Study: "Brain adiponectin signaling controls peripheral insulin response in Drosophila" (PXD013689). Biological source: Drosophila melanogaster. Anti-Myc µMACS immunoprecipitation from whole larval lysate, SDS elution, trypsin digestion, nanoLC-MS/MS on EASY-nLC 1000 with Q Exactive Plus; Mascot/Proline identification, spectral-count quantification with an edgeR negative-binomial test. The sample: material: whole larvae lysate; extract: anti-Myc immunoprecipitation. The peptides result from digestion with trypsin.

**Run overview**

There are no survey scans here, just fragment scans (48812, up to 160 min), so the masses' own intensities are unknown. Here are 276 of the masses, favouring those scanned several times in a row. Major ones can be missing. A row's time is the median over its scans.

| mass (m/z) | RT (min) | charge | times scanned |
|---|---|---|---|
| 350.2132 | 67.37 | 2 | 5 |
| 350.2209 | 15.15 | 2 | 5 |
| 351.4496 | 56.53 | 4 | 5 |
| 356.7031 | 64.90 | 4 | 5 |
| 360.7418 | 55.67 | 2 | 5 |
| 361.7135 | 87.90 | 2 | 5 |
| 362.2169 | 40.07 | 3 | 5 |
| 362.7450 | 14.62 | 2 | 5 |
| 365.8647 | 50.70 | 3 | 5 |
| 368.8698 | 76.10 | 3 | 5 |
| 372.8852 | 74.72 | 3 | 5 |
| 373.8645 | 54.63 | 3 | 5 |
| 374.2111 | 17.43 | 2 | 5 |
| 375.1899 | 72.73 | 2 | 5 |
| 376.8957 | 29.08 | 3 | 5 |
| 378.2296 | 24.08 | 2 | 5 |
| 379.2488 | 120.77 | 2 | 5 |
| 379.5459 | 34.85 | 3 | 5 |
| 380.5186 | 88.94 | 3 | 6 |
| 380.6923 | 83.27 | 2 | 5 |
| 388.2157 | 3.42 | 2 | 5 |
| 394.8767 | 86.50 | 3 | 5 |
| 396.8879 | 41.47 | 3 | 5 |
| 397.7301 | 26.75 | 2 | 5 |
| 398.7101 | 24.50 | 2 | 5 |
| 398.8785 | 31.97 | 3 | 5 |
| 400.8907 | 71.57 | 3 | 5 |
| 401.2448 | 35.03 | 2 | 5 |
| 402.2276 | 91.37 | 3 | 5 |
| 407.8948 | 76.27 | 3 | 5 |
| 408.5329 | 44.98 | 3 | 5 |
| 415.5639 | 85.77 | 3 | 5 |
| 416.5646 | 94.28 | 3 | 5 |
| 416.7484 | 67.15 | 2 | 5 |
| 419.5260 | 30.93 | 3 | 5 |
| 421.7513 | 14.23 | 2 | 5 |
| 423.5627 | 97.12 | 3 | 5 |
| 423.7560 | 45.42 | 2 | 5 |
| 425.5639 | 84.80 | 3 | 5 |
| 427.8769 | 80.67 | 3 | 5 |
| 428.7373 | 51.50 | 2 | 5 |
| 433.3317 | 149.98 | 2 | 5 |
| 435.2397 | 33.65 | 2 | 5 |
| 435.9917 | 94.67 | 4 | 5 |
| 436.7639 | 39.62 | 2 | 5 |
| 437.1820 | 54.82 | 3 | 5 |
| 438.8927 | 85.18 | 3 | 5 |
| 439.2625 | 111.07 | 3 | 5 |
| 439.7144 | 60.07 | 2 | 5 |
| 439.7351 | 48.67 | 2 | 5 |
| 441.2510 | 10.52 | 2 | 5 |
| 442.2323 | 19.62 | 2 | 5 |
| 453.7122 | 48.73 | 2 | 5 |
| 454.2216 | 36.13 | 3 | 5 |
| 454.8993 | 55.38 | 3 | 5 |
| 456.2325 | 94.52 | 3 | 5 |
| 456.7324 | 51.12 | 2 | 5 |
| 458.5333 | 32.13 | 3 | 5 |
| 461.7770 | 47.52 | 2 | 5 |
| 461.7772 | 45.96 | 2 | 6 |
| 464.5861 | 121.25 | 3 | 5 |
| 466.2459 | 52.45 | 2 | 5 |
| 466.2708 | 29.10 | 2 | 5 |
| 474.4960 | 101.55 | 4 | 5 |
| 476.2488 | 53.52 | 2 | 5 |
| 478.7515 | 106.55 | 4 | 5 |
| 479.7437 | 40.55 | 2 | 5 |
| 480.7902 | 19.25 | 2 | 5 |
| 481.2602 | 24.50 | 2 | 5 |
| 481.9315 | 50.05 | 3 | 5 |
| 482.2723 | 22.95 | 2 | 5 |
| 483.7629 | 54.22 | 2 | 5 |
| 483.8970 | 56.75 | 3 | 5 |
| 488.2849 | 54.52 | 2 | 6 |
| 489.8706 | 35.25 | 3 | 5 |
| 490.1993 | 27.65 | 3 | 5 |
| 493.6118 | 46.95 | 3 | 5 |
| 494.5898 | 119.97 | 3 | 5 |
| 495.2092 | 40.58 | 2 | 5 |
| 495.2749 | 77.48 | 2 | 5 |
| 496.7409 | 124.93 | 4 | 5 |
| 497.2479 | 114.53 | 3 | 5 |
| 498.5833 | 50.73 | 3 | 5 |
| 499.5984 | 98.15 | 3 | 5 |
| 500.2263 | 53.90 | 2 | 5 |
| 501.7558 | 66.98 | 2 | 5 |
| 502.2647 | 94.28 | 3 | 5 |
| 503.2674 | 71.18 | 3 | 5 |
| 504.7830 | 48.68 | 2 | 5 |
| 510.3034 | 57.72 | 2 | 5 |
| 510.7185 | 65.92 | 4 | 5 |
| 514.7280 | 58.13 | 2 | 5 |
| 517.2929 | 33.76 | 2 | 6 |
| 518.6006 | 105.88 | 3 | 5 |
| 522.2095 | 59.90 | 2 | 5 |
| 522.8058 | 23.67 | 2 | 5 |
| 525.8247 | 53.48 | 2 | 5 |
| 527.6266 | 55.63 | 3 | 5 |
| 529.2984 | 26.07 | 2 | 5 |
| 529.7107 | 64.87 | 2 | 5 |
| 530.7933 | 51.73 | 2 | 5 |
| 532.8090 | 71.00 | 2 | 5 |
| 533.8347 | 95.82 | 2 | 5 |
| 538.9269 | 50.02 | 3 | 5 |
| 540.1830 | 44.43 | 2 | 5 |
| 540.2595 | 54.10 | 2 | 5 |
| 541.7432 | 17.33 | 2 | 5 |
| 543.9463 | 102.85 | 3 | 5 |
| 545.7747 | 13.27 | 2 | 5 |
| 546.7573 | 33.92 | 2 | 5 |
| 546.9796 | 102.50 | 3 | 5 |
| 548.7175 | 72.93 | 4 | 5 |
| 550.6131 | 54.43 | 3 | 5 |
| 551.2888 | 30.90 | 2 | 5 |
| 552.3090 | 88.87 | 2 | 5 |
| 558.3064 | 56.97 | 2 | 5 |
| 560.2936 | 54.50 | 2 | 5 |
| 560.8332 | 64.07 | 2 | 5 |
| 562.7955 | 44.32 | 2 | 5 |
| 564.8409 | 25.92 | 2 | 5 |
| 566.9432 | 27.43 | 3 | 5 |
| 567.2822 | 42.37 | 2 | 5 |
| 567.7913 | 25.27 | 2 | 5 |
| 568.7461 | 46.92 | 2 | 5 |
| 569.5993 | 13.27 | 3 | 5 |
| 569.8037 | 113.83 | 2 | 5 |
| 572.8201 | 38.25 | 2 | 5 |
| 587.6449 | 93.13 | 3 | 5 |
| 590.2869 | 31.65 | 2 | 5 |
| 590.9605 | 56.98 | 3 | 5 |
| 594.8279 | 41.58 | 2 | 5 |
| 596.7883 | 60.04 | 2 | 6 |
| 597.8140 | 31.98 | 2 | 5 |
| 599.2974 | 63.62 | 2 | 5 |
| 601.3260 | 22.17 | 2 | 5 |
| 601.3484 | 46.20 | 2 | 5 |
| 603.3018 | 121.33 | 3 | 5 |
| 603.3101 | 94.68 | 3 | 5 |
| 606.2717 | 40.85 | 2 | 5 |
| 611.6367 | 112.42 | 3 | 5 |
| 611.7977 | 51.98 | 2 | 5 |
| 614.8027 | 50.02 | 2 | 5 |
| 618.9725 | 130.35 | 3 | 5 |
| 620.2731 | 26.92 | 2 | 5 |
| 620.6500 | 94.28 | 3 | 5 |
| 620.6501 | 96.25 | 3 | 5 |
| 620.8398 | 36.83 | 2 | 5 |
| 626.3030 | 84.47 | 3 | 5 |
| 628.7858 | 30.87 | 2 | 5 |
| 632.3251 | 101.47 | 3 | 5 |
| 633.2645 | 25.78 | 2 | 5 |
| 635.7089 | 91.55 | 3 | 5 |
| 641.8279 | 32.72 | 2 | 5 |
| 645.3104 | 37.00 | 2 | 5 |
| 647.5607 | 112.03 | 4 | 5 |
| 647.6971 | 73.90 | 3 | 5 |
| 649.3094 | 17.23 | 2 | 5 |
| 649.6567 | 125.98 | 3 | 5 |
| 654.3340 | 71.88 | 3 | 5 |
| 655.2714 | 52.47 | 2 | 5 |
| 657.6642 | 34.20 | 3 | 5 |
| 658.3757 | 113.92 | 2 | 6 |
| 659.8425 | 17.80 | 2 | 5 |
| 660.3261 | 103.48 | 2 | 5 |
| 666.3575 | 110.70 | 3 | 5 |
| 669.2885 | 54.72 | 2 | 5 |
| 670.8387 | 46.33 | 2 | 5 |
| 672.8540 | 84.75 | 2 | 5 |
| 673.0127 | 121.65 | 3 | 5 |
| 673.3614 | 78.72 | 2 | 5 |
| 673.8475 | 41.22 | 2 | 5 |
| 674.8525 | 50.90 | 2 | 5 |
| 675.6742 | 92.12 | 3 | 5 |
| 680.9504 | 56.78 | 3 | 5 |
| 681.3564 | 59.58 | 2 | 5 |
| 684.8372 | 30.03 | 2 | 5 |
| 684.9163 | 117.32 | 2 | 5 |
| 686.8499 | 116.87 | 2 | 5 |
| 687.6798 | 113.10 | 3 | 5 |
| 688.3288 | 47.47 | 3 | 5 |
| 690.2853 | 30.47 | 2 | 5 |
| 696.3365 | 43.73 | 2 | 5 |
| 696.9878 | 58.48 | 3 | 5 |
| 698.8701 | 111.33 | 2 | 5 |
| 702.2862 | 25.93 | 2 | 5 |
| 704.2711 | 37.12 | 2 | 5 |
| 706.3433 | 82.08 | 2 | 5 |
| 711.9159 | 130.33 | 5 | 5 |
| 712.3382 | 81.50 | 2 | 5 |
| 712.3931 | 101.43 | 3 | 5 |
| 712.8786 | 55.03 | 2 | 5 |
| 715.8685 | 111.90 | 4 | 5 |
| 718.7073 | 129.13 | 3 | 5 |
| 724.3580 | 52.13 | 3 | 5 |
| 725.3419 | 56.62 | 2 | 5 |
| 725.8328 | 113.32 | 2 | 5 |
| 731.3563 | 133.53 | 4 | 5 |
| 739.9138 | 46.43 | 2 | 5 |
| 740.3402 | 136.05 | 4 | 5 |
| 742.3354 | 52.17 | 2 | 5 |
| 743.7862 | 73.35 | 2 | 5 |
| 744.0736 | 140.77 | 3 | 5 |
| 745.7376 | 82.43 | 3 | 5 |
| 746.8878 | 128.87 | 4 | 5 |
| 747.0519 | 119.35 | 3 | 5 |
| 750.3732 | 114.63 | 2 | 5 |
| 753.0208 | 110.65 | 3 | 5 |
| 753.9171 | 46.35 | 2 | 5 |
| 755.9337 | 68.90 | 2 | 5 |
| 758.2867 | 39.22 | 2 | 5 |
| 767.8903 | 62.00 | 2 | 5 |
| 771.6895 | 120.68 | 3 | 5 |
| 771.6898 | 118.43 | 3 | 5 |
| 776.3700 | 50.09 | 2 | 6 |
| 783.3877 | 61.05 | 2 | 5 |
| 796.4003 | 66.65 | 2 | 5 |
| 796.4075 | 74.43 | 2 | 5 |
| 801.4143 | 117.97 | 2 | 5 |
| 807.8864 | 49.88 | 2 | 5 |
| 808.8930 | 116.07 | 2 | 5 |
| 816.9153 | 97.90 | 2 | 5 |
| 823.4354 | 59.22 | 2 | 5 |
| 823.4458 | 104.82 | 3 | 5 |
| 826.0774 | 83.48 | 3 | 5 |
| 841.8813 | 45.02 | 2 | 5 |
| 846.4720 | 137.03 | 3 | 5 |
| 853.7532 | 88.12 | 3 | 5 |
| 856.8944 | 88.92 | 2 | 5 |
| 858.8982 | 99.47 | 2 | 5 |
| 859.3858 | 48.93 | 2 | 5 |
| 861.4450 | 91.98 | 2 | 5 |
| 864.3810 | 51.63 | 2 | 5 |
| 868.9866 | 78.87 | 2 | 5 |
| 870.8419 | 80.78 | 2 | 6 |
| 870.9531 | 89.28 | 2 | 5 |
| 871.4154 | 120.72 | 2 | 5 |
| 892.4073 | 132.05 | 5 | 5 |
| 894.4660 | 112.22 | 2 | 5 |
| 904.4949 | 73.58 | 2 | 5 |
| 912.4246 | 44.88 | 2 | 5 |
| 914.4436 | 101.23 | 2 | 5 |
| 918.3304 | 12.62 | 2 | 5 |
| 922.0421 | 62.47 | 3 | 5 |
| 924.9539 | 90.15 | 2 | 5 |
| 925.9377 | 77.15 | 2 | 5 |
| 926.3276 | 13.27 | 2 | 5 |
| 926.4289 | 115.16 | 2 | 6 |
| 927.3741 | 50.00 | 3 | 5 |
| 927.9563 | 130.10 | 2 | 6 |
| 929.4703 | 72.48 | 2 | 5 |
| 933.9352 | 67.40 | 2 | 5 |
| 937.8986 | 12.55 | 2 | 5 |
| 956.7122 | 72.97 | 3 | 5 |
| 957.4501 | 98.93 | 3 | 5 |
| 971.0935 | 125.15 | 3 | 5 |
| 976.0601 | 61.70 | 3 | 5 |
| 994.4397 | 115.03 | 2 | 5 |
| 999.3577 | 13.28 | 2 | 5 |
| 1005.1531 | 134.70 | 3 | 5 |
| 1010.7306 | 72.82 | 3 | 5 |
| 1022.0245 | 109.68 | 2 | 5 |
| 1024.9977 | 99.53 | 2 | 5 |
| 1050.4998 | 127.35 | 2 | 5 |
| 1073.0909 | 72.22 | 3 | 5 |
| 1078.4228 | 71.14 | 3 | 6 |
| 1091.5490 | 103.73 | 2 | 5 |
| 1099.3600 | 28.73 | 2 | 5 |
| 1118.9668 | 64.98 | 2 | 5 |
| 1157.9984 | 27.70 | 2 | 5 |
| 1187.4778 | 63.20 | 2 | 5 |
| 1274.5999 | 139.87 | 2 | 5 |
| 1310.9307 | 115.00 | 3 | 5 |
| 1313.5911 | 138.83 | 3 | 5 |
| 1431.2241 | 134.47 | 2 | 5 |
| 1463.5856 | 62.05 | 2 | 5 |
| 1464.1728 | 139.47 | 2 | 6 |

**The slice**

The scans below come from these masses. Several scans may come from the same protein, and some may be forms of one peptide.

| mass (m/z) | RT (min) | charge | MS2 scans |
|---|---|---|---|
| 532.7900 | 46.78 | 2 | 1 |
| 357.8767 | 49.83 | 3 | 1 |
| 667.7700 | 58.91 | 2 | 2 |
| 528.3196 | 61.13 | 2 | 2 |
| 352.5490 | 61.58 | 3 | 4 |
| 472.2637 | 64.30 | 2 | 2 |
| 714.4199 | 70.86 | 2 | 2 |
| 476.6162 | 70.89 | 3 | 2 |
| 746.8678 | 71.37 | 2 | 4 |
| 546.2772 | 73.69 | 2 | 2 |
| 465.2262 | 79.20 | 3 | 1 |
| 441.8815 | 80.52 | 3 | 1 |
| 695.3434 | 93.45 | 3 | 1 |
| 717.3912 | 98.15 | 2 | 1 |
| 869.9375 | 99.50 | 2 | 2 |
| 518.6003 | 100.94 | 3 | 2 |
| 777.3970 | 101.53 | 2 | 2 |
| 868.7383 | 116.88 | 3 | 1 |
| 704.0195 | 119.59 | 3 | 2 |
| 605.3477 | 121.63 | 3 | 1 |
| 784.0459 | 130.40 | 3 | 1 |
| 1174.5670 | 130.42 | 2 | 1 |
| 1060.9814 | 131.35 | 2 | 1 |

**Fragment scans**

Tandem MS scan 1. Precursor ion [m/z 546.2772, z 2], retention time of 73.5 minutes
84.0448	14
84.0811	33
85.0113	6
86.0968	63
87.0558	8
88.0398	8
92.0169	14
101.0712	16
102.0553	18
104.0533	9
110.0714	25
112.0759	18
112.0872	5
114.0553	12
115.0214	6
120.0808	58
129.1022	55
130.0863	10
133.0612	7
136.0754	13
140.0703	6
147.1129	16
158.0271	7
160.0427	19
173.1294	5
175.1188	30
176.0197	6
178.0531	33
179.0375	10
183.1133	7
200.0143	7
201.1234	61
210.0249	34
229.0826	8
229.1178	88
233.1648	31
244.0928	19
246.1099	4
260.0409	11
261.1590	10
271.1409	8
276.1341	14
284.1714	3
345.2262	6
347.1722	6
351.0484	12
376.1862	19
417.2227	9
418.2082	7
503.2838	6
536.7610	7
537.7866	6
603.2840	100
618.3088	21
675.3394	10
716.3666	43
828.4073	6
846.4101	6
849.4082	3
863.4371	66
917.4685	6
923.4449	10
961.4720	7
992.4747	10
Proposed peptide: VEFLGEQNR
ID confidence: 99%
Source protein: Small ribosomal subunit protein eS28 (RpS28b, Q9W334)
Assigned peaks: 84.0448 -> imm. E-H2O | 86.0968 -> imm. L/I | 87.0558 -> imm. N | 101.0712 -> imm. Q | 102.0553 -> imm. E | 112.0872 -> imm. R-NH3 | 120.0808 -> imm. F | 175.1188 -> y1 | 201.1234 -> a2 | 229.1178 -> b2 | 233.1648 -> internal FL-CO | 261.1590 -> internal FL | 376.1862 -> b3 | 417.2227 -> y3 | 603.2840 -> y5 | 675.3394 -> b6 | 716.3666 -> y6 | 846.4101 -> y7-NH3 | 863.4371 -> y7 | 992.4747 -> y8

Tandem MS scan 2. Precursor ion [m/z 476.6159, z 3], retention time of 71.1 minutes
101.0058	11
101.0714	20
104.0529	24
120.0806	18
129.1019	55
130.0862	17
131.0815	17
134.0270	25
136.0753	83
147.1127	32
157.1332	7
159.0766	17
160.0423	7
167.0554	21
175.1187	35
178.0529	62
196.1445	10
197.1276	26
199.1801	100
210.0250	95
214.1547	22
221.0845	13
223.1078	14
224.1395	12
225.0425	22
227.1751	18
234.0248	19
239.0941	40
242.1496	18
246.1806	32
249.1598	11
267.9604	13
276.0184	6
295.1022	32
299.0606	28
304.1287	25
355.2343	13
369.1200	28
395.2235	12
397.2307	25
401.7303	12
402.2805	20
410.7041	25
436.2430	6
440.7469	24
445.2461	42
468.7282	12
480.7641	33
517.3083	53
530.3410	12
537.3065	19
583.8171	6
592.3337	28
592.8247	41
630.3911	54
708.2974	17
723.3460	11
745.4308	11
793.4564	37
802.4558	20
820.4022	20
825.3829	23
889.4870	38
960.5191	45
Proposed peptide: LIQLASGNTNLKR
ID confidence: 99%
Source protein: aldehyde dehydrogenase (NAD(+)) (Q4QPQ0)
Assigned peaks: 101.0714 -> imm. Q | 175.1187 -> y1 | 199.1801 -> a2 | 227.1751 -> b2 | 355.2343 -> b3 | 401.7303 -> y7++ | 436.2430 -> y8-H2O++ | 445.2461 -> y8++ | 480.7641 -> y9++ | 530.3410 -> y4 | 537.3065 -> y10++ | 592.3337 -> y11-H2O++ | 592.8247 -> y11-NH3++ | 745.4308 -> y6 | 802.4558 -> y7 | 889.4870 -> y8 | 960.5191 -> y9

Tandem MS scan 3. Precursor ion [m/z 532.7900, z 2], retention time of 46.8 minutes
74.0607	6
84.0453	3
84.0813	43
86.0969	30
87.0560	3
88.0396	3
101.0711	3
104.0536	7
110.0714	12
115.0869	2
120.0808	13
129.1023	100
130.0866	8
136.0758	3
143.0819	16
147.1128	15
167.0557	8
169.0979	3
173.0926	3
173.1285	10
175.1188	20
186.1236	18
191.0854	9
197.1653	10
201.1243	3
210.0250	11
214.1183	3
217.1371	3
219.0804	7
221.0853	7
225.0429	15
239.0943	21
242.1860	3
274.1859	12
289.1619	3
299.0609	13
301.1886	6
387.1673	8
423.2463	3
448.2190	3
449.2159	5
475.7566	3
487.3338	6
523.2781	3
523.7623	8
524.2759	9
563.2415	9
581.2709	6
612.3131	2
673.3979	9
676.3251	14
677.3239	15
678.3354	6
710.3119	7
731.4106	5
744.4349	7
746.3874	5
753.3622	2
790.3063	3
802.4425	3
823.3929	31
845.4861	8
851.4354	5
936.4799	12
Proposed peptide: KIIEYENR
ID confidence: 99%
Source protein: Calcium uptake protein 1 homolog, mitochondrial (MICU1, A2VEI2)
Assigned peaks: 84.0453 -> imm. E-H2O | 84.0813 -> imm. K-NH3 | 86.0969 -> imm. L/I | 87.0560 -> imm. N | 136.0758 -> imm. Y | 175.1188 -> y1 | 242.1860 -> b2 | 289.1619 -> y2 | 524.2759 -> precursor-NH3++ | 581.2709 -> y4 | 710.3119 -> y5 | 823.3929 -> y6 | 936.4799 -> y7

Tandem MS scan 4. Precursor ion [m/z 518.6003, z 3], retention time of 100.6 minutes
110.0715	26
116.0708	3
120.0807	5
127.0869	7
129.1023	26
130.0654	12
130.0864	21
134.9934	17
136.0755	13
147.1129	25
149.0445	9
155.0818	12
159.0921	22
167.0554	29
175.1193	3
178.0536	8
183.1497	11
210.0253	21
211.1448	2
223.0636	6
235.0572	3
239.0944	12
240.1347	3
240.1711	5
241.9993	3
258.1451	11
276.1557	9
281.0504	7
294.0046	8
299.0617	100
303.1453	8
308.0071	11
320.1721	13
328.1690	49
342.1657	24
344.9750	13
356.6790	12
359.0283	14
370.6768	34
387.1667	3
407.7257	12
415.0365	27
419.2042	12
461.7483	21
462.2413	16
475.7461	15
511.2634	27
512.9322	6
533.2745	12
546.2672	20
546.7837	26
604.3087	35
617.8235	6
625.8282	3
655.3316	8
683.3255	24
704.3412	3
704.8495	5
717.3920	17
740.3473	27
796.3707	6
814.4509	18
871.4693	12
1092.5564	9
Proposed peptide: YRPEHGPIAAWEK
ID confidence: 99%
Source protein: Large ribosomal subunit protein uL16 (RpL10, O61231)
Assigned peaks: 110.0715 -> imm. H | 127.0869 -> internal GP-CO | 129.1023 -> y1-H2O | 130.0864 -> y1-NH3 | 136.0755 -> imm. Y | 147.1129 -> y1 | 155.0818 -> internal GP | 159.0921 -> imm. W | 183.1497 -> internal PI-CO | 211.1448 -> internal PI | 258.1451 -> y2-H2O | 276.1557 -> y2 | 303.1453 -> b2-NH3 | 320.1721 -> b2 | 342.1657 -> b5++ | 370.6768 -> b6++ | 387.1667 -> internal AWE | 407.7257 -> y7++ | 419.2042 -> b7++ | 462.2413 -> y3 | 475.7461 -> b8++ | 511.2634 -> b9++ | 533.2745 -> y4 | 546.2672 -> b4 | 546.7837 -> b10++ | 604.3087 -> y5 | 655.3316 -> a5 | 683.3255 -> b5 | 704.3412 -> b12++ | 717.3920 -> y6 | 740.3473 -> b6 | 814.4509 -> y7 | 871.4693 -> y8 | 1092.5564 -> b10

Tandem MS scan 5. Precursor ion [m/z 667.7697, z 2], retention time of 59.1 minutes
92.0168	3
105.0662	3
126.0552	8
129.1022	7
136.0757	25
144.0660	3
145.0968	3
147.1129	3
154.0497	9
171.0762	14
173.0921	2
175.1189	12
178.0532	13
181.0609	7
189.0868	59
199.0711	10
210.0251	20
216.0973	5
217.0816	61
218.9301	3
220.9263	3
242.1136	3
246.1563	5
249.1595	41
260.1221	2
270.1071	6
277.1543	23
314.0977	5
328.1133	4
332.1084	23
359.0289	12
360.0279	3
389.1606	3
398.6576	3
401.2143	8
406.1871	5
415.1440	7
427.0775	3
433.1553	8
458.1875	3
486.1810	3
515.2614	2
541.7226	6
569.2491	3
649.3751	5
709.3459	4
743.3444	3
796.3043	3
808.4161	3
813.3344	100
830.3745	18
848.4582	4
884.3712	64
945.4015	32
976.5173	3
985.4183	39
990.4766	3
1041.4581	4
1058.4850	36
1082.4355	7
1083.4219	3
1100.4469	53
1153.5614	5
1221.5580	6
Proposed peptide: none found

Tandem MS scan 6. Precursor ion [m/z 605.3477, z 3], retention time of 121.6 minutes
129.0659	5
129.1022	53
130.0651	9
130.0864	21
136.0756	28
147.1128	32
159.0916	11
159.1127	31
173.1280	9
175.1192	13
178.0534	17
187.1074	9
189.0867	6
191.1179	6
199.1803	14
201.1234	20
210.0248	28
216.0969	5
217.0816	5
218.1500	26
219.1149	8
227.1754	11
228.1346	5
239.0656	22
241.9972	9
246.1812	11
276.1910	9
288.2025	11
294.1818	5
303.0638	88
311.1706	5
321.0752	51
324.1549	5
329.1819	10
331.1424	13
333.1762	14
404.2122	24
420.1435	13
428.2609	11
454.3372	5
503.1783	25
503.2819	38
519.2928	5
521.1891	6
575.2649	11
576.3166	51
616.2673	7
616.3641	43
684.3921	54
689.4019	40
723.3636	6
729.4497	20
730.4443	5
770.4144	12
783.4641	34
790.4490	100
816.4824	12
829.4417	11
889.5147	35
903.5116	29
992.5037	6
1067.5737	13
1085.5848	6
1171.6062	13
Proposed peptide: KLLVDDVQSSLLVADAK
ID confidence: 99%
Source protein: Nucleolar protein 58 (nop5, Q9VM69)
Assigned peaks: 129.1022 -> y1-H2O | 130.0864 -> y1-NH3 | 147.1128 -> y1 | 201.1234 -> y2-NH3 | 218.1500 -> y2 | 333.1762 -> y3 | 404.2122 -> y4 | 454.3372 -> b4 | 503.2819 -> y5 | 616.3641 -> y6 | 684.3921 -> b6 | 729.4497 -> y7 | 783.4641 -> b7 | 816.4824 -> y8 | 903.5116 -> y9 | 1067.5737 -> b10-H2O | 1085.5848 -> b10

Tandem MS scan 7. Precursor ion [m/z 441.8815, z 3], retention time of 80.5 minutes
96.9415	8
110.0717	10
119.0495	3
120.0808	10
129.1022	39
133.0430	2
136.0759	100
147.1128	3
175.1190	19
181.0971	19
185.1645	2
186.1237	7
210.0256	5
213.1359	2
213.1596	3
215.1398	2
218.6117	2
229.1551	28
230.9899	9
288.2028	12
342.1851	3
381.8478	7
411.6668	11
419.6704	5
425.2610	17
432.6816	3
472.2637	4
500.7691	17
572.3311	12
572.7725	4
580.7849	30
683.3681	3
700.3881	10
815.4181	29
Proposed peptide: YC[+57.0215]GKDQFHIR
ID confidence: 99%
Source protein: Large ribosomal subunit protein uL16 (RpL10, O61231)
Assigned peaks: 110.0717 -> imm. H | 120.0808 -> imm. F | 133.0430 -> imm. C(cam) | 136.0759 -> imm. Y | 175.1190 -> y1 | 186.1237 -> internal GK | 213.1359 -> y3++ | 288.2028 -> y2 | 342.1851 -> y5-NH3++ | 425.2610 -> y3 | 472.2637 -> y7++ | 500.7691 -> y8++ | 572.3311 -> y4 | 580.7849 -> y9++ | 683.3681 -> y5-NH3 | 700.3881 -> y5 | 815.4181 -> y6

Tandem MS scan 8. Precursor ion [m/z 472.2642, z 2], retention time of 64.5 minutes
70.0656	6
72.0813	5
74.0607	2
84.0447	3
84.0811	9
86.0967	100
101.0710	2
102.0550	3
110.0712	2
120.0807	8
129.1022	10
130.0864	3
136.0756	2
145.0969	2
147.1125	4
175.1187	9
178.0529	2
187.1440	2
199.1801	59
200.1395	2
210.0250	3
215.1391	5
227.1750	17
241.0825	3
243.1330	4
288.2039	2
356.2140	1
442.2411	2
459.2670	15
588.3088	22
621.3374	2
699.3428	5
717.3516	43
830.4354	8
Proposed peptide: LLEEGNLR
ID confidence: 99%
Source protein: Nucleolar protein 58 (nop5, Q9VM69)
Assigned peaks: 84.0447 -> imm. E-H2O | 86.0967 -> imm. L/I | 102.0550 -> imm. E | 175.1187 -> y1 | 199.1801 -> a2 | 215.1391 -> internal LE-CO | 227.1750 -> b2 | 243.1330 -> internal LE | 288.2039 -> y2 | 356.2140 -> b3 | 442.2411 -> y4-NH3 | 459.2670 -> y4 | 588.3088 -> y5 | 699.3428 -> y6-H2O | 717.3516 -> y6 | 830.4354 -> y7

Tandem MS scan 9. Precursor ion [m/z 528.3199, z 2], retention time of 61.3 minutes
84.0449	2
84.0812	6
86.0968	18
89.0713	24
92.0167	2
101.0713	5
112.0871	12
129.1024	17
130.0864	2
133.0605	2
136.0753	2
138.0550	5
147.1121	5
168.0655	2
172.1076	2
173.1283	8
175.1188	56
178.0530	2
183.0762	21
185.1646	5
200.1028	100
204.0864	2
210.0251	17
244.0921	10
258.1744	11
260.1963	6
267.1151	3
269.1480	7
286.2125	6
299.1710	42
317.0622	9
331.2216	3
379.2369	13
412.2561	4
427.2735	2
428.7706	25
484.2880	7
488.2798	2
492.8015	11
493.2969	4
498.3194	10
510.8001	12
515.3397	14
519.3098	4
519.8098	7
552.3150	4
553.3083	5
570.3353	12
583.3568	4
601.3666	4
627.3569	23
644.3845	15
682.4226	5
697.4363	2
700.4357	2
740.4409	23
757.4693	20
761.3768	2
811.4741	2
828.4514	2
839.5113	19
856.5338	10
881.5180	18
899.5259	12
Proposed peptide: AQVIEALRR
ID confidence: 99%
Source protein: Large ribosomal subunit protein uL16 (RpL10, O61231)
Assigned peaks: 84.0449 -> imm. E-H2O | 86.0968 -> imm. L/I | 101.0713 -> imm. Q | 112.0871 -> imm. R-NH3 | 172.1076 -> a2 | 175.1188 -> y1 | 183.0762 -> b2-NH3 | 200.1028 -> b2 | 258.1744 -> y4++ | 299.1710 -> b3 | 331.2216 -> y2 | 379.2369 -> y6++ | 412.2561 -> b4 | 427.2735 -> y3-NH3 | 428.7706 -> y7++ | 484.2880 -> y8-NH3++ | 492.8015 -> y8++ | 498.3194 -> y4-NH3 | 515.3397 -> y4 | 519.3098 -> precursor-H2O++ | 519.8098 -> precursor-NH3++ | 627.3569 -> y5-NH3 | 644.3845 -> y5 | 740.4409 -> y6-NH3 | 757.4693 -> y6 | 839.5113 -> y7-NH3 | 856.5338 -> y7 | 881.5180 -> b8

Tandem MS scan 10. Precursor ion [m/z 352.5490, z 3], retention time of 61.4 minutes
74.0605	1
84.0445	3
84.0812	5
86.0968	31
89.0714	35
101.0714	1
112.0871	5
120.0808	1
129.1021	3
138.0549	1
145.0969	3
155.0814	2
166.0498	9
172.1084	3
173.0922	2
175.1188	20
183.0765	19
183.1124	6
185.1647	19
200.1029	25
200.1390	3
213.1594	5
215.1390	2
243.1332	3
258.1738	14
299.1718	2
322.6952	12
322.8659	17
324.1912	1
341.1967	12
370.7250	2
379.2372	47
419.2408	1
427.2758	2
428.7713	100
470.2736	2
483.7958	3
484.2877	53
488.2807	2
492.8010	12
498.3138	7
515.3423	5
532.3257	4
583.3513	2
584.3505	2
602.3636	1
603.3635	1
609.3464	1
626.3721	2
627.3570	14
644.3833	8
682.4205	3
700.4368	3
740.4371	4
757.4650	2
Same neutral mass as scan 9, in a different charge state and at about the same time. The peaks in common include scan 9's y1, y4, y4++, y5, y6, y6++, y7++ and y8++.
Proposed peptide: AQVIEALRR
ID confidence: 99%
Source protein: Large ribosomal subunit protein uL16 (RpL10, O61231)
Assigned peaks: 84.0445 -> imm. E-H2O | 86.0968 -> imm. L/I | 101.0714 -> imm. Q | 112.0871 -> imm. R-NH3 | 172.1084 -> a2 | 175.1188 -> y1 | 183.0765 -> b2-NH3 | 185.1647 -> internal VI-CO | 200.1029 -> b2 | 213.1594 -> internal VI | 215.1390 -> internal IE-CO | 243.1332 -> internal IE | 258.1738 -> y4++ | 299.1718 -> b3 | 322.6952 -> y5++ | 370.7250 -> y6-NH3++ | 379.2372 -> y6++ | 427.2758 -> y3-NH3 | 428.7713 -> y7++ | 470.2736 -> internal EALR | 483.7958 -> y8-H2O++ | 484.2877 -> y8-NH3++ | 492.8010 -> y8++ | 498.3138 -> y4-NH3 | 515.3423 -> y4 | 626.3721 -> y5-H2O | 627.3570 -> y5-NH3 | 644.3833 -> y5 | 740.4371 -> y6-NH3 | 757.4650 -> y6

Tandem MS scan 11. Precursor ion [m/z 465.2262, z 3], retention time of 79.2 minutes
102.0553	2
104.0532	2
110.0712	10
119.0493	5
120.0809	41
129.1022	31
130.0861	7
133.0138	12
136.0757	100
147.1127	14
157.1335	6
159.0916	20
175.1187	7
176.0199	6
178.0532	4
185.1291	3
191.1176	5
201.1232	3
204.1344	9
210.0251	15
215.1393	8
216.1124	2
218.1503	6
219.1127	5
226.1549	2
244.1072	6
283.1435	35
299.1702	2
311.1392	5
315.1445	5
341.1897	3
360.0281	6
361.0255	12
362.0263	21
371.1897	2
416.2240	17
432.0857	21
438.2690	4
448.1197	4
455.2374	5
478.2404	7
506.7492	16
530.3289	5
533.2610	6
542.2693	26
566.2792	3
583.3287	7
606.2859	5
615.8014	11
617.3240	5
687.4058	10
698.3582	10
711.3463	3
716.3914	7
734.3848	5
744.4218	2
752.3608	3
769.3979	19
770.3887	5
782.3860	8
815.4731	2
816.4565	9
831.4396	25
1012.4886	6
Proposed peptide: YFAGWADKNHGK
ID confidence: 99%
Source protein: aldehyde dehydrogenase (NAD(+)) (Q4QPQ0)
Assigned peaks: 110.0712 -> imm. H | 120.0809 -> imm. F | 129.1022 -> y1-H2O | 130.0861 -> y1-NH3 | 136.0757 -> imm. Y | 147.1127 -> y1 | 159.0916 -> imm. W | 191.1176 -> internal FA-CO | 204.1344 -> y2 | 216.1124 -> internal GW-CO | 219.1127 -> internal FA | 244.1072 -> internal GW | 283.1435 -> a2 | 311.1392 -> b2 | 315.1445 -> internal AGW | 341.1897 -> y3 | 455.2374 -> y4 | 478.2404 -> y8++ | 506.7492 -> y9++ | 533.2610 -> y10-H2O++ | 542.2693 -> y10++ | 583.3287 -> y5 | 615.8014 -> y11++ | 698.3582 -> y6 | 752.3608 -> y7-NH3 | 769.3979 -> y7 | 1012.4886 -> y9

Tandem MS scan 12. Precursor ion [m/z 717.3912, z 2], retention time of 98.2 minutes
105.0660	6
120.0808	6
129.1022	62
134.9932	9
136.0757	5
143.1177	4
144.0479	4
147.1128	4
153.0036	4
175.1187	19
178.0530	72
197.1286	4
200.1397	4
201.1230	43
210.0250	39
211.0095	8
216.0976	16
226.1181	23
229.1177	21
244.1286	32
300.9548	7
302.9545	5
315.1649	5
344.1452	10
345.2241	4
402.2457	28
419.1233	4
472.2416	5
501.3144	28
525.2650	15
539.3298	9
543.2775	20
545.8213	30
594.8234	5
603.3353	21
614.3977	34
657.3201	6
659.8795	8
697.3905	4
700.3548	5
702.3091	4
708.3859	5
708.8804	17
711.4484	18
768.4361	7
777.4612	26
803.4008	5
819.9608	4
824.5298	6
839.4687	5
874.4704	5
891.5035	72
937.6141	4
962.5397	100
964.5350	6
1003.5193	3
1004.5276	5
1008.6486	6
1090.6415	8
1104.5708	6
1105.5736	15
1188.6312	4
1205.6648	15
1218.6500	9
Proposed peptide: DLDKANYIVGGLR
ID confidence: 99%
Source protein: aldehyde dehydrogenase (NAD(+)) (Q4QPQ0)
Assigned peaks: 136.0757 -> imm. Y | 175.1187 -> y1 | 200.1397 -> internal KA | 201.1230 -> a2 | 229.1177 -> b2 | 244.1286 -> internal DK | 315.1649 -> internal DKA | 344.1452 -> b3 | 345.2241 -> y3 | 402.2457 -> y4 | 472.2416 -> b4 | 501.3144 -> y5 | 525.2650 -> b5-H2O | 543.2775 -> b5 | 545.8213 -> y10++ | 594.8234 -> y11-NH3++ | 603.3353 -> y11++ | 614.3977 -> y6 | 657.3201 -> b6 | 659.8795 -> y12++ | 708.3859 -> precursor-H2O++ | 708.8804 -> precursor-NH3++ | 777.4612 -> y7 | 874.4704 -> y8-NH3 | 891.5035 -> y8 | 962.5397 -> y9 | 1090.6415 -> y10 | 1188.6312 -> y11-NH3 | 1205.6648 -> y11

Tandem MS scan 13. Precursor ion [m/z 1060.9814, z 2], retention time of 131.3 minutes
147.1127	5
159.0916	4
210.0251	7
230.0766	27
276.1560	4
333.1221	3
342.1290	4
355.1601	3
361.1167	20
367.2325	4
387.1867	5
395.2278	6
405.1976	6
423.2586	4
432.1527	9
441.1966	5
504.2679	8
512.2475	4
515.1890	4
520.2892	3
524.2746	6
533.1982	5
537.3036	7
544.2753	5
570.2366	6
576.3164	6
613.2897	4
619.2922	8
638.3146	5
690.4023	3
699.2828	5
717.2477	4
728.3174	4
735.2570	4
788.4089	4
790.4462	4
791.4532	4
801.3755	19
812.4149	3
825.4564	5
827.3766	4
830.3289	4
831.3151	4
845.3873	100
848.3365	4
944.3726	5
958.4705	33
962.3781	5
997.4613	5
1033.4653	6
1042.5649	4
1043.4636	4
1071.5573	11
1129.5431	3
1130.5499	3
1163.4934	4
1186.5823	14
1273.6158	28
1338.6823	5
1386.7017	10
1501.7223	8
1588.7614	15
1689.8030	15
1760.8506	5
Proposed peptide: DNMATSDLSDILPEDVEEK
ID confidence: 99%
Source protein: Nucleolar protein 58 (nop5, Q9VM69)
Assigned peaks: 147.1127 -> y1 | 230.0766 -> b2 | 276.1560 -> y2 | 333.1221 -> a3 | 342.1290 -> internal PED | 361.1167 -> b3 | 387.1867 -> y3-H2O | 405.1976 -> y3 | 432.1527 -> b4 | 441.1966 -> internal PEDV | 504.2679 -> y4 | 515.1890 -> b5-H2O | 533.1982 -> b5 | 570.2366 -> internal PEDVE | 619.2922 -> y5 | 699.2828 -> internal PEDVEE | 717.2477 -> b7-H2O | 735.2570 -> b7 | 827.3766 -> y7-H2O | 830.3289 -> b8-H2O | 831.3151 -> b8-NH3 | 845.3873 -> y7 | 848.3365 -> b8 | 958.4705 -> y8 | 1071.5573 -> y9 | 1163.4934 -> b11 | 1186.5823 -> y10 | 1273.6158 -> y11 | 1386.7017 -> y12 | 1501.7223 -> y13 | 1588.7614 -> y14 | 1689.8030 -> y15 | 1760.8506 -> y16

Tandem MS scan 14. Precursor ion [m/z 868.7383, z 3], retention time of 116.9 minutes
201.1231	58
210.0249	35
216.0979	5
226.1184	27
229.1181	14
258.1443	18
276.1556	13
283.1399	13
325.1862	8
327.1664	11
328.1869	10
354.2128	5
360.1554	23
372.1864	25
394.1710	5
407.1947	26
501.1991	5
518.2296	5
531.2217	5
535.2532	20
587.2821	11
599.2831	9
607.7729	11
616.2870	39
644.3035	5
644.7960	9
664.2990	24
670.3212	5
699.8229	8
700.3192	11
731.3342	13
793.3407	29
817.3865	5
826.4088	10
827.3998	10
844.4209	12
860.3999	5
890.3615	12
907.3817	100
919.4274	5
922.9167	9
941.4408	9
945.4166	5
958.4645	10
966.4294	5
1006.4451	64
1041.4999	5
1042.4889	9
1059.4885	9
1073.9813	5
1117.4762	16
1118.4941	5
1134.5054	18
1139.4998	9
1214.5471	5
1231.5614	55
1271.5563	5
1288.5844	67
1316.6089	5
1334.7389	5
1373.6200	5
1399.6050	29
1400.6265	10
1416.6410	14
Proposed peptide: TVGNPFDLNTEQGPQVNEEQMEK
ID confidence: 99%
Source protein: aldehyde dehydrogenase (NAD(+)) (Q4QPQ0)
Assigned peaks: 201.1231 -> b2 | 216.0979 -> internal NT | 226.1184 -> internal PQ | 229.1181 -> internal DL | 258.1443 -> b3 | 276.1556 -> y2 | 283.1399 -> internal QGP | 325.1862 -> internal PQV | 360.1554 -> internal PFD | 372.1864 -> b4 | 407.1947 -> y3 | 518.2296 -> y4-NH3 | 535.2532 -> y4 | 587.2821 -> internal PFDLN | 599.2831 -> b6-NH3 | 607.7729 -> y10-NH3++ | 616.2870 -> y10++ | 644.7960 -> y11++ | 664.2990 -> y5 | 699.8229 -> y12-H2O++ | 700.3192 -> y12-NH3++ | 731.3342 -> b7 | 793.3407 -> y6 | 826.4088 -> b8-H2O | 827.3998 -> b8-NH3 | 844.4209 -> b8 | 890.3615 -> y7-NH3 | 907.3817 -> y7 | 941.4408 -> b9-NH3 | 958.4645 -> b9 | 1006.4451 -> y8 | 1041.4999 -> b10-H2O | 1042.4889 -> b10-NH3 | 1117.4762 -> y9-NH3 | 1134.5054 -> y9 | 1214.5471 -> y10-NH3 | 1231.5614 -> y10 | 1271.5563 -> y11-NH3 | 1288.5844 -> y11 | 1316.6089 -> b12 | 1373.6200 -> b13 | 1399.6050 -> y12-NH3 | 1416.6410 -> y12

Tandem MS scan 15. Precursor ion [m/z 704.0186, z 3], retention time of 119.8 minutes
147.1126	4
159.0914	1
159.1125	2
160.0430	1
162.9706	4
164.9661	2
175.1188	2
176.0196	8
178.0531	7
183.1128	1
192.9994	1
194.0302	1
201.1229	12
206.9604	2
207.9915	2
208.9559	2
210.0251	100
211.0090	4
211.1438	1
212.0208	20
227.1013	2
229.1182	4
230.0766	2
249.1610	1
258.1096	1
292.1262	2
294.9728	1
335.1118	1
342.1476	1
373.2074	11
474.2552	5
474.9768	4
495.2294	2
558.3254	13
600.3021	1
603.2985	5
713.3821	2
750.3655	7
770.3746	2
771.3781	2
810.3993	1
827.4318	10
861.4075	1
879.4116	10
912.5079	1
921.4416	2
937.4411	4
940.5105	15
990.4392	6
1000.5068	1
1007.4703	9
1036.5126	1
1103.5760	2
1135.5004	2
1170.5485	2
Proposed peptide: KLEQVDNLYQEFETPEK
ID confidence: 99%
Source protein: Nucleolar protein 58 (nop5, Q9VM69)
Assigned peaks: 147.1126 -> y1 | 229.1182 -> y4-NH3++ | 373.2074 -> y3 | 474.2552 -> y4 | 495.2294 -> y8-H2O++ | 603.2985 -> y5 | 713.3821 -> b6 | 750.3655 -> y6 | 810.3993 -> b7-NH3 | 827.4318 -> b7 | 861.4075 -> y7-H2O | 879.4116 -> y7 | 940.5105 -> b8 | 990.4392 -> y8-NH3 | 1007.4703 -> y8 | 1103.5760 -> b9

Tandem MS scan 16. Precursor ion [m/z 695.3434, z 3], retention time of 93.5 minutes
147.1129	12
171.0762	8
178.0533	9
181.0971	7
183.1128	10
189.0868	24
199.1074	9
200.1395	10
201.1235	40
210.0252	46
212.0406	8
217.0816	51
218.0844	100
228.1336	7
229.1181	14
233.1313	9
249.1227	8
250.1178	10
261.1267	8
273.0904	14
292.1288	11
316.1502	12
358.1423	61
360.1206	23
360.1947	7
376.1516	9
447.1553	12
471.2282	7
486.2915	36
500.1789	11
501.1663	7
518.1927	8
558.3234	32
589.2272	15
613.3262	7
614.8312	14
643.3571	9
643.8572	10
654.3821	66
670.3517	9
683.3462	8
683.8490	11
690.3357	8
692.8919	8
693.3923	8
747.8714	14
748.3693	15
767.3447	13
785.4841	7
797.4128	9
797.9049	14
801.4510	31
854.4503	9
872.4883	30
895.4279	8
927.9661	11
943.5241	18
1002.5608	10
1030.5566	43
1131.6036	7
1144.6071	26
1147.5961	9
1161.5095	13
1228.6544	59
Proposed peptide: SEVFTYQ[+0.9840]PEADNTLNVKK
ID confidence: 65%
Competing matches: SEVFTYQPEADNTLNVKK isolated at M+1 [5%]
A deamidated peptide is hard to tell from a heavier isotope of the unmodified one.
Source protein: Nucleolar protein 58 (nop5, Q9VM69), if the peptide is right
Assigned peaks, taking the likeliest candidate: 147.1129 -> y1 | 189.0868 -> a2 | 217.0816 -> b2 | 316.1502 -> b3 | 614.8312 -> y11++ | 670.3517 -> y12-H2O++ | 1002.5608 -> y9 | 1131.6036 -> y10 | 1228.6544 -> y11

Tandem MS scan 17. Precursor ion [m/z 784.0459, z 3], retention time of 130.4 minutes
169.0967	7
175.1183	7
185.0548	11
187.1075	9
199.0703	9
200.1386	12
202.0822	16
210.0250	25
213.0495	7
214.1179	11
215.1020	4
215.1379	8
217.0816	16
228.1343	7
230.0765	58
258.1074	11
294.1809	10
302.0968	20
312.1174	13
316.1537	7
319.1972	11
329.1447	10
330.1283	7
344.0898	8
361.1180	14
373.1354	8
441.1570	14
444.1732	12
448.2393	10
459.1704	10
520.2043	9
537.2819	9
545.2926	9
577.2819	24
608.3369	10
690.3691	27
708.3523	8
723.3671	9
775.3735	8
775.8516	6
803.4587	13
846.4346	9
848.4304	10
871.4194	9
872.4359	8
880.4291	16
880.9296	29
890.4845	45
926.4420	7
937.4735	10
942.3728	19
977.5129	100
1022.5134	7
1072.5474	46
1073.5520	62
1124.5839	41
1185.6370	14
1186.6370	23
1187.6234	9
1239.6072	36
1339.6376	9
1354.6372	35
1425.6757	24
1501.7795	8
Proposed peptide: DNMATSDLSDILPEDVEEKVK isolated at M+2
ID confidence: 60%
Source protein: Nucleolar protein 58 (nop5, Q9VM69), if the peptide is right
Assigned peaks: 202.0822 -> a2 | 213.0495 -> b2-NH3 | 230.0765 -> b2 | 344.0898 -> b3-NH3 | 361.1180 -> b3 | 1072.5474 -> y9 | 1073.5520 -> y9 isotope | 1185.6370 -> y10 | 1186.6370 -> y10 isotope

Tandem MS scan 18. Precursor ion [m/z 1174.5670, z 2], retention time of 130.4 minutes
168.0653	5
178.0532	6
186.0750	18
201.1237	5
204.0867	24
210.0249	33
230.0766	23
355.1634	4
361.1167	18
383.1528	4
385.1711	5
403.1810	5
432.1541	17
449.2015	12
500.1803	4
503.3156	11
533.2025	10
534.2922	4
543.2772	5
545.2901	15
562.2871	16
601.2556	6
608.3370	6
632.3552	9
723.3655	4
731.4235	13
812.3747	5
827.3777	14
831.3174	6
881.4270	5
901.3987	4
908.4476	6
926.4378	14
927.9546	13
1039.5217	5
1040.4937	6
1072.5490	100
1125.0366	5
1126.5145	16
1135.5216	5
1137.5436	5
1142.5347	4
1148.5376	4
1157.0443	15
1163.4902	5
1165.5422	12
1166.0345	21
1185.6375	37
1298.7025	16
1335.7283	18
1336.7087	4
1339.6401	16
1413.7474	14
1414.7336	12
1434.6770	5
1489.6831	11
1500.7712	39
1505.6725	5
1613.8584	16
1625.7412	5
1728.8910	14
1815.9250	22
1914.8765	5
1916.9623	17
Relative to scan 13, the neutral mass is about 227.17 Da heavier. Recurring here: scan 13's b2, b3, b4, b5 and b11. Shifted by that mass: that scan's y2 to 503.3156 (y4 here), y3 to 632.3552 (y5 here), y4 to 731.4235 (y6 here), y7 to 1072.5490 (y9 here), y8 to 1185.6375 (y10 here).
Proposed peptide: DNMATSDLSDILPEDVEEKVK
ID confidence: 99%
Source protein: Nucleolar protein 58 (nop5, Q9VM69)
Assigned peaks: 201.1237 -> internal LS | 230.0766 -> b2 | 361.1167 -> b3 | 403.1810 -> internal SDLS | 432.1541 -> b4 | 503.3156 -> y4 | 533.2025 -> b5 | 632.3552 -> y5 | 731.4235 -> y6 | 831.3174 -> b8-NH3 | 908.4476 -> y16++ | 1072.5490 -> y9 | 1163.4902 -> b11 | 1165.5422 -> precursor-H2O++ | 1166.0345 -> precursor-NH3++ | 1185.6375 -> y10 | 1298.7025 -> y11 | 1413.7474 -> y12 | 1500.7712 -> y13 | 1613.8584 -> y14 | 1728.8910 -> y15 | 1815.9250 -> y16 | 1916.9623 -> y17

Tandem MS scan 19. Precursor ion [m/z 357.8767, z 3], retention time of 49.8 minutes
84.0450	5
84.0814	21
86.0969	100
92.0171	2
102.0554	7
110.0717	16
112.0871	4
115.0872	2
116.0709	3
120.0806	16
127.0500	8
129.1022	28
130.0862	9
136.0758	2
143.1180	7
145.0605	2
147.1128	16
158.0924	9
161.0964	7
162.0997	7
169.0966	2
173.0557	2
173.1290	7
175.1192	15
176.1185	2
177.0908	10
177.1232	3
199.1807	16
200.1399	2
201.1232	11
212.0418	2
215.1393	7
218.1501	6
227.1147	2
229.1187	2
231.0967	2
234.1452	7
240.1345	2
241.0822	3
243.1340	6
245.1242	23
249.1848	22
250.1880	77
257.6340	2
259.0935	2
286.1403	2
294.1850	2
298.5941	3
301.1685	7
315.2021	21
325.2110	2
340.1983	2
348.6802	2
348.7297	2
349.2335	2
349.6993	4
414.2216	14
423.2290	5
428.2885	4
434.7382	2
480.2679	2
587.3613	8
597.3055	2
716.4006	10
Proposed peptide: LLEEGNLRK
ID confidence: 98%
Source protein: Nucleolar protein 58 (nop5, Q9VM69)
Assigned peaks: 84.0450 -> imm. E-H2O | 84.0814 -> imm. K-NH3 | 86.0969 -> imm. L/I | 102.0554 -> imm. E | 112.0871 -> imm. R-NH3 | 129.1022 -> y1-H2O | 130.0862 -> y1-NH3 | 147.1128 -> y1 | 199.1807 -> a2 | 200.1399 -> y3-NH3++ | 294.1850 -> y5++ | 349.6993 -> y6-H2O++ | 414.2216 -> y7-H2O++ | 423.2290 -> y7++ | 587.3613 -> y5 | 716.4006 -> y6

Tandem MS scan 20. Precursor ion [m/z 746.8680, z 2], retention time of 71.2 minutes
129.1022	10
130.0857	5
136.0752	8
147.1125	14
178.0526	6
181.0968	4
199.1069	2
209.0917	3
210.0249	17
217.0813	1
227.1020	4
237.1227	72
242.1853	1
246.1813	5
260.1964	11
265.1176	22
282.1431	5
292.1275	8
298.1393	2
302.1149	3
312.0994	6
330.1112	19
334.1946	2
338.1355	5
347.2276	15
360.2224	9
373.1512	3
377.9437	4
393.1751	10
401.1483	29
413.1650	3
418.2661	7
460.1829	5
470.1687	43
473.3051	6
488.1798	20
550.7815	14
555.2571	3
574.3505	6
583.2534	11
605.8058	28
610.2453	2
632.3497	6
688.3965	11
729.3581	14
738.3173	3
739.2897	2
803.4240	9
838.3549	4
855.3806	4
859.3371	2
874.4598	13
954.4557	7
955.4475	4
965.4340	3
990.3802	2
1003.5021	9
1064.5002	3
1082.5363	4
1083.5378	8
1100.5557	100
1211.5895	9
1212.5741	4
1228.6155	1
Proposed peptide: TYQPEADNTLNVK
ID confidence: 99%
Source protein: Nucleolar protein 58 (nop5, Q9VM69)
Assigned peaks: 129.1022 -> y1-H2O | 130.0857 -> y1-NH3 | 136.0752 -> imm. Y | 147.1125 -> y1 | 199.1069 -> internal PE-CO | 209.0917 -> internal PE-H2O | 227.1020 -> internal PE | 237.1227 -> a2 | 246.1813 -> y2 | 265.1176 -> b2 | 292.1275 -> internal YQ | 298.1393 -> internal PEA | 360.2224 -> y3 | 393.1751 -> b3 | 413.1650 -> internal PEAD | 473.3051 -> y4 | 550.7815 -> y10++ | 574.3505 -> y5 | 605.8058 -> y11-H2O++ | 688.3965 -> y6 | 803.4240 -> y7 | 874.4598 -> y8 | 1003.5021 -> y9 | 1082.5363 -> y10-H2O | 1083.5378 -> y10-NH3 | 1100.5557 -> y10 | 1211.5895 -> y11-NH3 | 1228.6155 -> y11

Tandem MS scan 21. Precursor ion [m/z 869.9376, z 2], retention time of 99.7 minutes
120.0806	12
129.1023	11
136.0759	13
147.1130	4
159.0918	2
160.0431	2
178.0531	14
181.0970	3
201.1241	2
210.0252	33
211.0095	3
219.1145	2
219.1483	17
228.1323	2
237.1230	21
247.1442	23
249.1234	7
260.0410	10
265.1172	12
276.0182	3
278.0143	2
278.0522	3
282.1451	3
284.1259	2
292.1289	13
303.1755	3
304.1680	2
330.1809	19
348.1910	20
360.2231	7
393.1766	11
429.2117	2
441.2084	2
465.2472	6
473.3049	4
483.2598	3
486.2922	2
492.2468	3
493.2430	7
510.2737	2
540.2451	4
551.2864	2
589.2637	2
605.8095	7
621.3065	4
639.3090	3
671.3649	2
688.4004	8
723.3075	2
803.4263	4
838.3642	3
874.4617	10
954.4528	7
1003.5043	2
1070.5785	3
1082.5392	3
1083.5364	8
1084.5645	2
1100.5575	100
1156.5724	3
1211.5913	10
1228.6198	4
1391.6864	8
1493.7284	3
Relative to scan 20, this peptide measures about 246.14 Da heavier. Recurring here: that scan's y3, y4, y6, y7, y8, y9, y10 and y11. Moved by the same mass: that scan's b3 to 639.3090 (b5 here).
Proposed peptide: VFTYQPEADNTLNVK
ID confidence: 99%
Source protein: Nucleolar protein 58 (nop5, Q9VM69)
Assigned peaks: 120.0806 -> imm. F | 129.1023 -> y1-H2O | 136.0759 -> imm. Y | 147.1130 -> y1 | 219.1483 -> a2 | 228.1323 -> internal LN | 237.1230 -> internal TY-CO | 247.1442 -> b2 | 249.1234 -> internal FT | 265.1172 -> internal TY | 292.1289 -> internal YQ | 330.1809 -> b3-H2O | 348.1910 -> b3 | 360.2231 -> y3 | 393.1766 -> internal TYQ | 473.3049 -> y4 | 493.2430 -> b4-H2O | 540.2451 -> internal FTYQ | 605.8095 -> y11-H2O++ | 621.3065 -> b5-H2O | 639.3090 -> b5 | 671.3649 -> y6-NH3 | 688.4004 -> y6 | 803.4263 -> y7 | 874.4617 -> y8 | 1003.5043 -> y9 | 1082.5392 -> y10-H2O | 1083.5364 -> y10-NH3 | 1100.5575 -> y10 | 1211.5913 -> y11-NH3 | 1228.6198 -> y11 | 1391.6864 -> y12

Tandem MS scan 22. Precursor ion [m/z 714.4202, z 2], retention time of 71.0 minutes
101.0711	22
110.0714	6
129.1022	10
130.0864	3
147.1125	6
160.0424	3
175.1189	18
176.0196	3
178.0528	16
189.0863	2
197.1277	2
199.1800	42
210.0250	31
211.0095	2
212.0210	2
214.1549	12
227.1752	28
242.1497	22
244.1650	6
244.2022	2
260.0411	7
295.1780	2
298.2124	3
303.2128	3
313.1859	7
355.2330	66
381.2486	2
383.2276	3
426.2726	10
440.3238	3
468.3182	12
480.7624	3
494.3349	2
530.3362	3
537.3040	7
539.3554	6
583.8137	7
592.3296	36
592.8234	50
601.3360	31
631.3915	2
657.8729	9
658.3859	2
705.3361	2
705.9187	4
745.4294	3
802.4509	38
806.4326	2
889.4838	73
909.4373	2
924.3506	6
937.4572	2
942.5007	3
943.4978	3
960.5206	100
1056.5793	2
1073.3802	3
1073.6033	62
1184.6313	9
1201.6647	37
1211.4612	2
The same neutral mass as scan 2, at another charge and at about the same time. Shared peaks include scan 2's y1, y4, y6, y7, y8, y9, y9++ and y10++.
Proposed peptide: LIQLASGNTNLKR
ID confidence: 99%
Source protein: aldehyde dehydrogenase (NAD(+)) (Q4QPQ0)
Assigned peaks: 101.0711 -> imm. Q | 175.1189 -> y1 | 199.1800 -> a2 | 214.1549 -> internal IQ-CO | 227.1752 -> b2 | 242.1497 -> internal IQ | 303.2128 -> y2 | 313.1859 -> internal QLA | 355.2330 -> b3 | 426.2726 -> internal IQLA | 440.3238 -> a4 | 468.3182 -> b4 | 480.7624 -> y9++ | 530.3362 -> y4 | 537.3040 -> y10++ | 539.3554 -> b5 | 592.3296 -> y11-H2O++ | 592.8234 -> y11-NH3++ | 601.3360 -> y11++ | 631.3915 -> y5 | 657.8729 -> y12++ | 745.4294 -> y6 | 802.4509 -> y7 | 889.4838 -> y8 | 942.5007 -> y9-H2O | 943.4978 -> y9-NH3 | 960.5206 -> y9 | 1056.5793 -> y10-NH3 | 1073.6033 -> y10 | 1184.6313 -> y11-NH3 | 1201.6647 -> y11

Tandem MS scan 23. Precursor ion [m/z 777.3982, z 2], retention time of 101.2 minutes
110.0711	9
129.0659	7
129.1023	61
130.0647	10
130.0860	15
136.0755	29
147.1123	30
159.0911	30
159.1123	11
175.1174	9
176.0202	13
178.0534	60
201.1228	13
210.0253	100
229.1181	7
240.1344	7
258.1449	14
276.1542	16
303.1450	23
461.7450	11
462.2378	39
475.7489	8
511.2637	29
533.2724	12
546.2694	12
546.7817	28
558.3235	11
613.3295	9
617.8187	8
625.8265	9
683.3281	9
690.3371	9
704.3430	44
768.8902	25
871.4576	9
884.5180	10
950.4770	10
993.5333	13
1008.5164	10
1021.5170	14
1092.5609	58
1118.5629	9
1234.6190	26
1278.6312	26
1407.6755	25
The same neutral mass as scan 4, at another charge. Shared peaks include that scan's b10, b10++, b12++, y1, y2, y3, y4 and y8.
Proposed peptide: YRPEHGPIAAWEK
ID confidence: 99%
Source protein: Large ribosomal subunit protein uL16 (RpL10, O61231)
Assigned peaks: 110.0711 -> imm. H | 129.1023 -> y1-H2O | 130.0860 -> y1-NH3 | 136.0755 -> imm. Y | 147.1123 -> y1 | 159.0911 -> imm. W | 258.1449 -> y2-H2O | 276.1542 -> y2 | 303.1450 -> b2-NH3 | 462.2378 -> y3 | 475.7489 -> b8++ | 511.2637 -> b9++ | 533.2724 -> y4 | 546.2694 -> b4 | 546.7817 -> b10++ | 617.8187 -> y11++ | 683.3281 -> b5 | 704.3430 -> b12++ | 768.8902 -> precursor-NH3++ | 871.4576 -> y8 | 950.4770 -> b8 | 1008.5164 -> y9 | 1021.5170 -> b9 | 1092.5609 -> b10 | 1234.6190 -> y11 | 1278.6312 -> b11 | 1407.6755 -> b12

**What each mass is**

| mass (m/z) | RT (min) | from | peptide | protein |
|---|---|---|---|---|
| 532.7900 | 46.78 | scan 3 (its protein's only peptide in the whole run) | KIIEYENR | MICU1 (rests on one peptide) |
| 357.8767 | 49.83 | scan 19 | LLEEGNLRK | nop5 |
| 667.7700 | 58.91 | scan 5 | unlabelled | - |
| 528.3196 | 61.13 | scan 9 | AQVIEALRR | RpL10 |
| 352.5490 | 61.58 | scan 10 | AQVIEALRR | RpL10 |
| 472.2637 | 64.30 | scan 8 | LLEEGNLR | nop5 |
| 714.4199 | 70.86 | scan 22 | LIQLASGNTNLKR | aldehyde dehydrogenase (NAD(+)) (Q4QPQ0) |
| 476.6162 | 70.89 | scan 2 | LIQLASGNTNLKR | aldehyde dehydrogenase (NAD(+)) (Q4QPQ0) |
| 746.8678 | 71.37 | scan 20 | TYQPEADNTLNVK | nop5 |
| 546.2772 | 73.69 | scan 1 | VEFLGEQNR | RpS28b |
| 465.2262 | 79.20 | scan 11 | YFAGWADKNHGK | aldehyde dehydrogenase (NAD(+)) (Q4QPQ0) |
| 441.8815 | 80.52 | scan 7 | YC[+57.0215]GKDQFHIR | RpL10 |
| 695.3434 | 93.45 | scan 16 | SEVFTYQ[+0.9840]PEADNTLNVKK (uncertain) | nop5, if the peptide is right |
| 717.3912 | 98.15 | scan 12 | DLDKANYIVGGLR | aldehyde dehydrogenase (NAD(+)) (Q4QPQ0) |
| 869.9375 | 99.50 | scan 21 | VFTYQPEADNTLNVK | nop5 |
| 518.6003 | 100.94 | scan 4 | YRPEHGPIAAWEK | RpL10 |
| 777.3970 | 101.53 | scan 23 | YRPEHGPIAAWEK | RpL10 |
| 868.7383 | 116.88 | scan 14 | TVGNPFDLNTEQGPQVNEEQMEK | aldehyde dehydrogenase (NAD(+)) (Q4QPQ0) |
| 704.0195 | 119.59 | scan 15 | KLEQVDNLYQEFETPEK | nop5 |
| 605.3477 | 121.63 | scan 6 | KLLVDDVQSSLLVADAK | nop5 |
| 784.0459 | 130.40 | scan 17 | DNMATSDLSDILPEDVEEKVK isolated at M+2 (uncertain) | nop5, if the peptide is right |
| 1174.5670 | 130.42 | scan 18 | DNMATSDLSDILPEDVEEKVK | nop5 |
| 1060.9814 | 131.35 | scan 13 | DNMATSDLSDILPEDVEEK | nop5 |

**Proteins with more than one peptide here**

- Scans 2, 11, 12, 14 and 22: 4 peptides of aldehyde dehydrogenase (NAD(+)) (Q4QPQ0). These scans cover residues 194-205, 314-326, 392-414 and 498-510 of its 563 residues.
- Scans 4, 7, 9, 10 and 23: 3 peptides of Large ribosomal subunit protein uL16 (RpL10, O61231). These scans cover residues 79-88, 146-154 and 199-211 of its 218 residues.
- Scans 6, 8, 13, 15, 18, 19, 20 and 21: 8 peptides of Nucleolar protein 58 (nop5, Q9VM69). These scans cover residues 21-37, 78-94, 216-236, 398-406 and 426-440 of its 511 residues. Scans 16 and 17 may belong here too.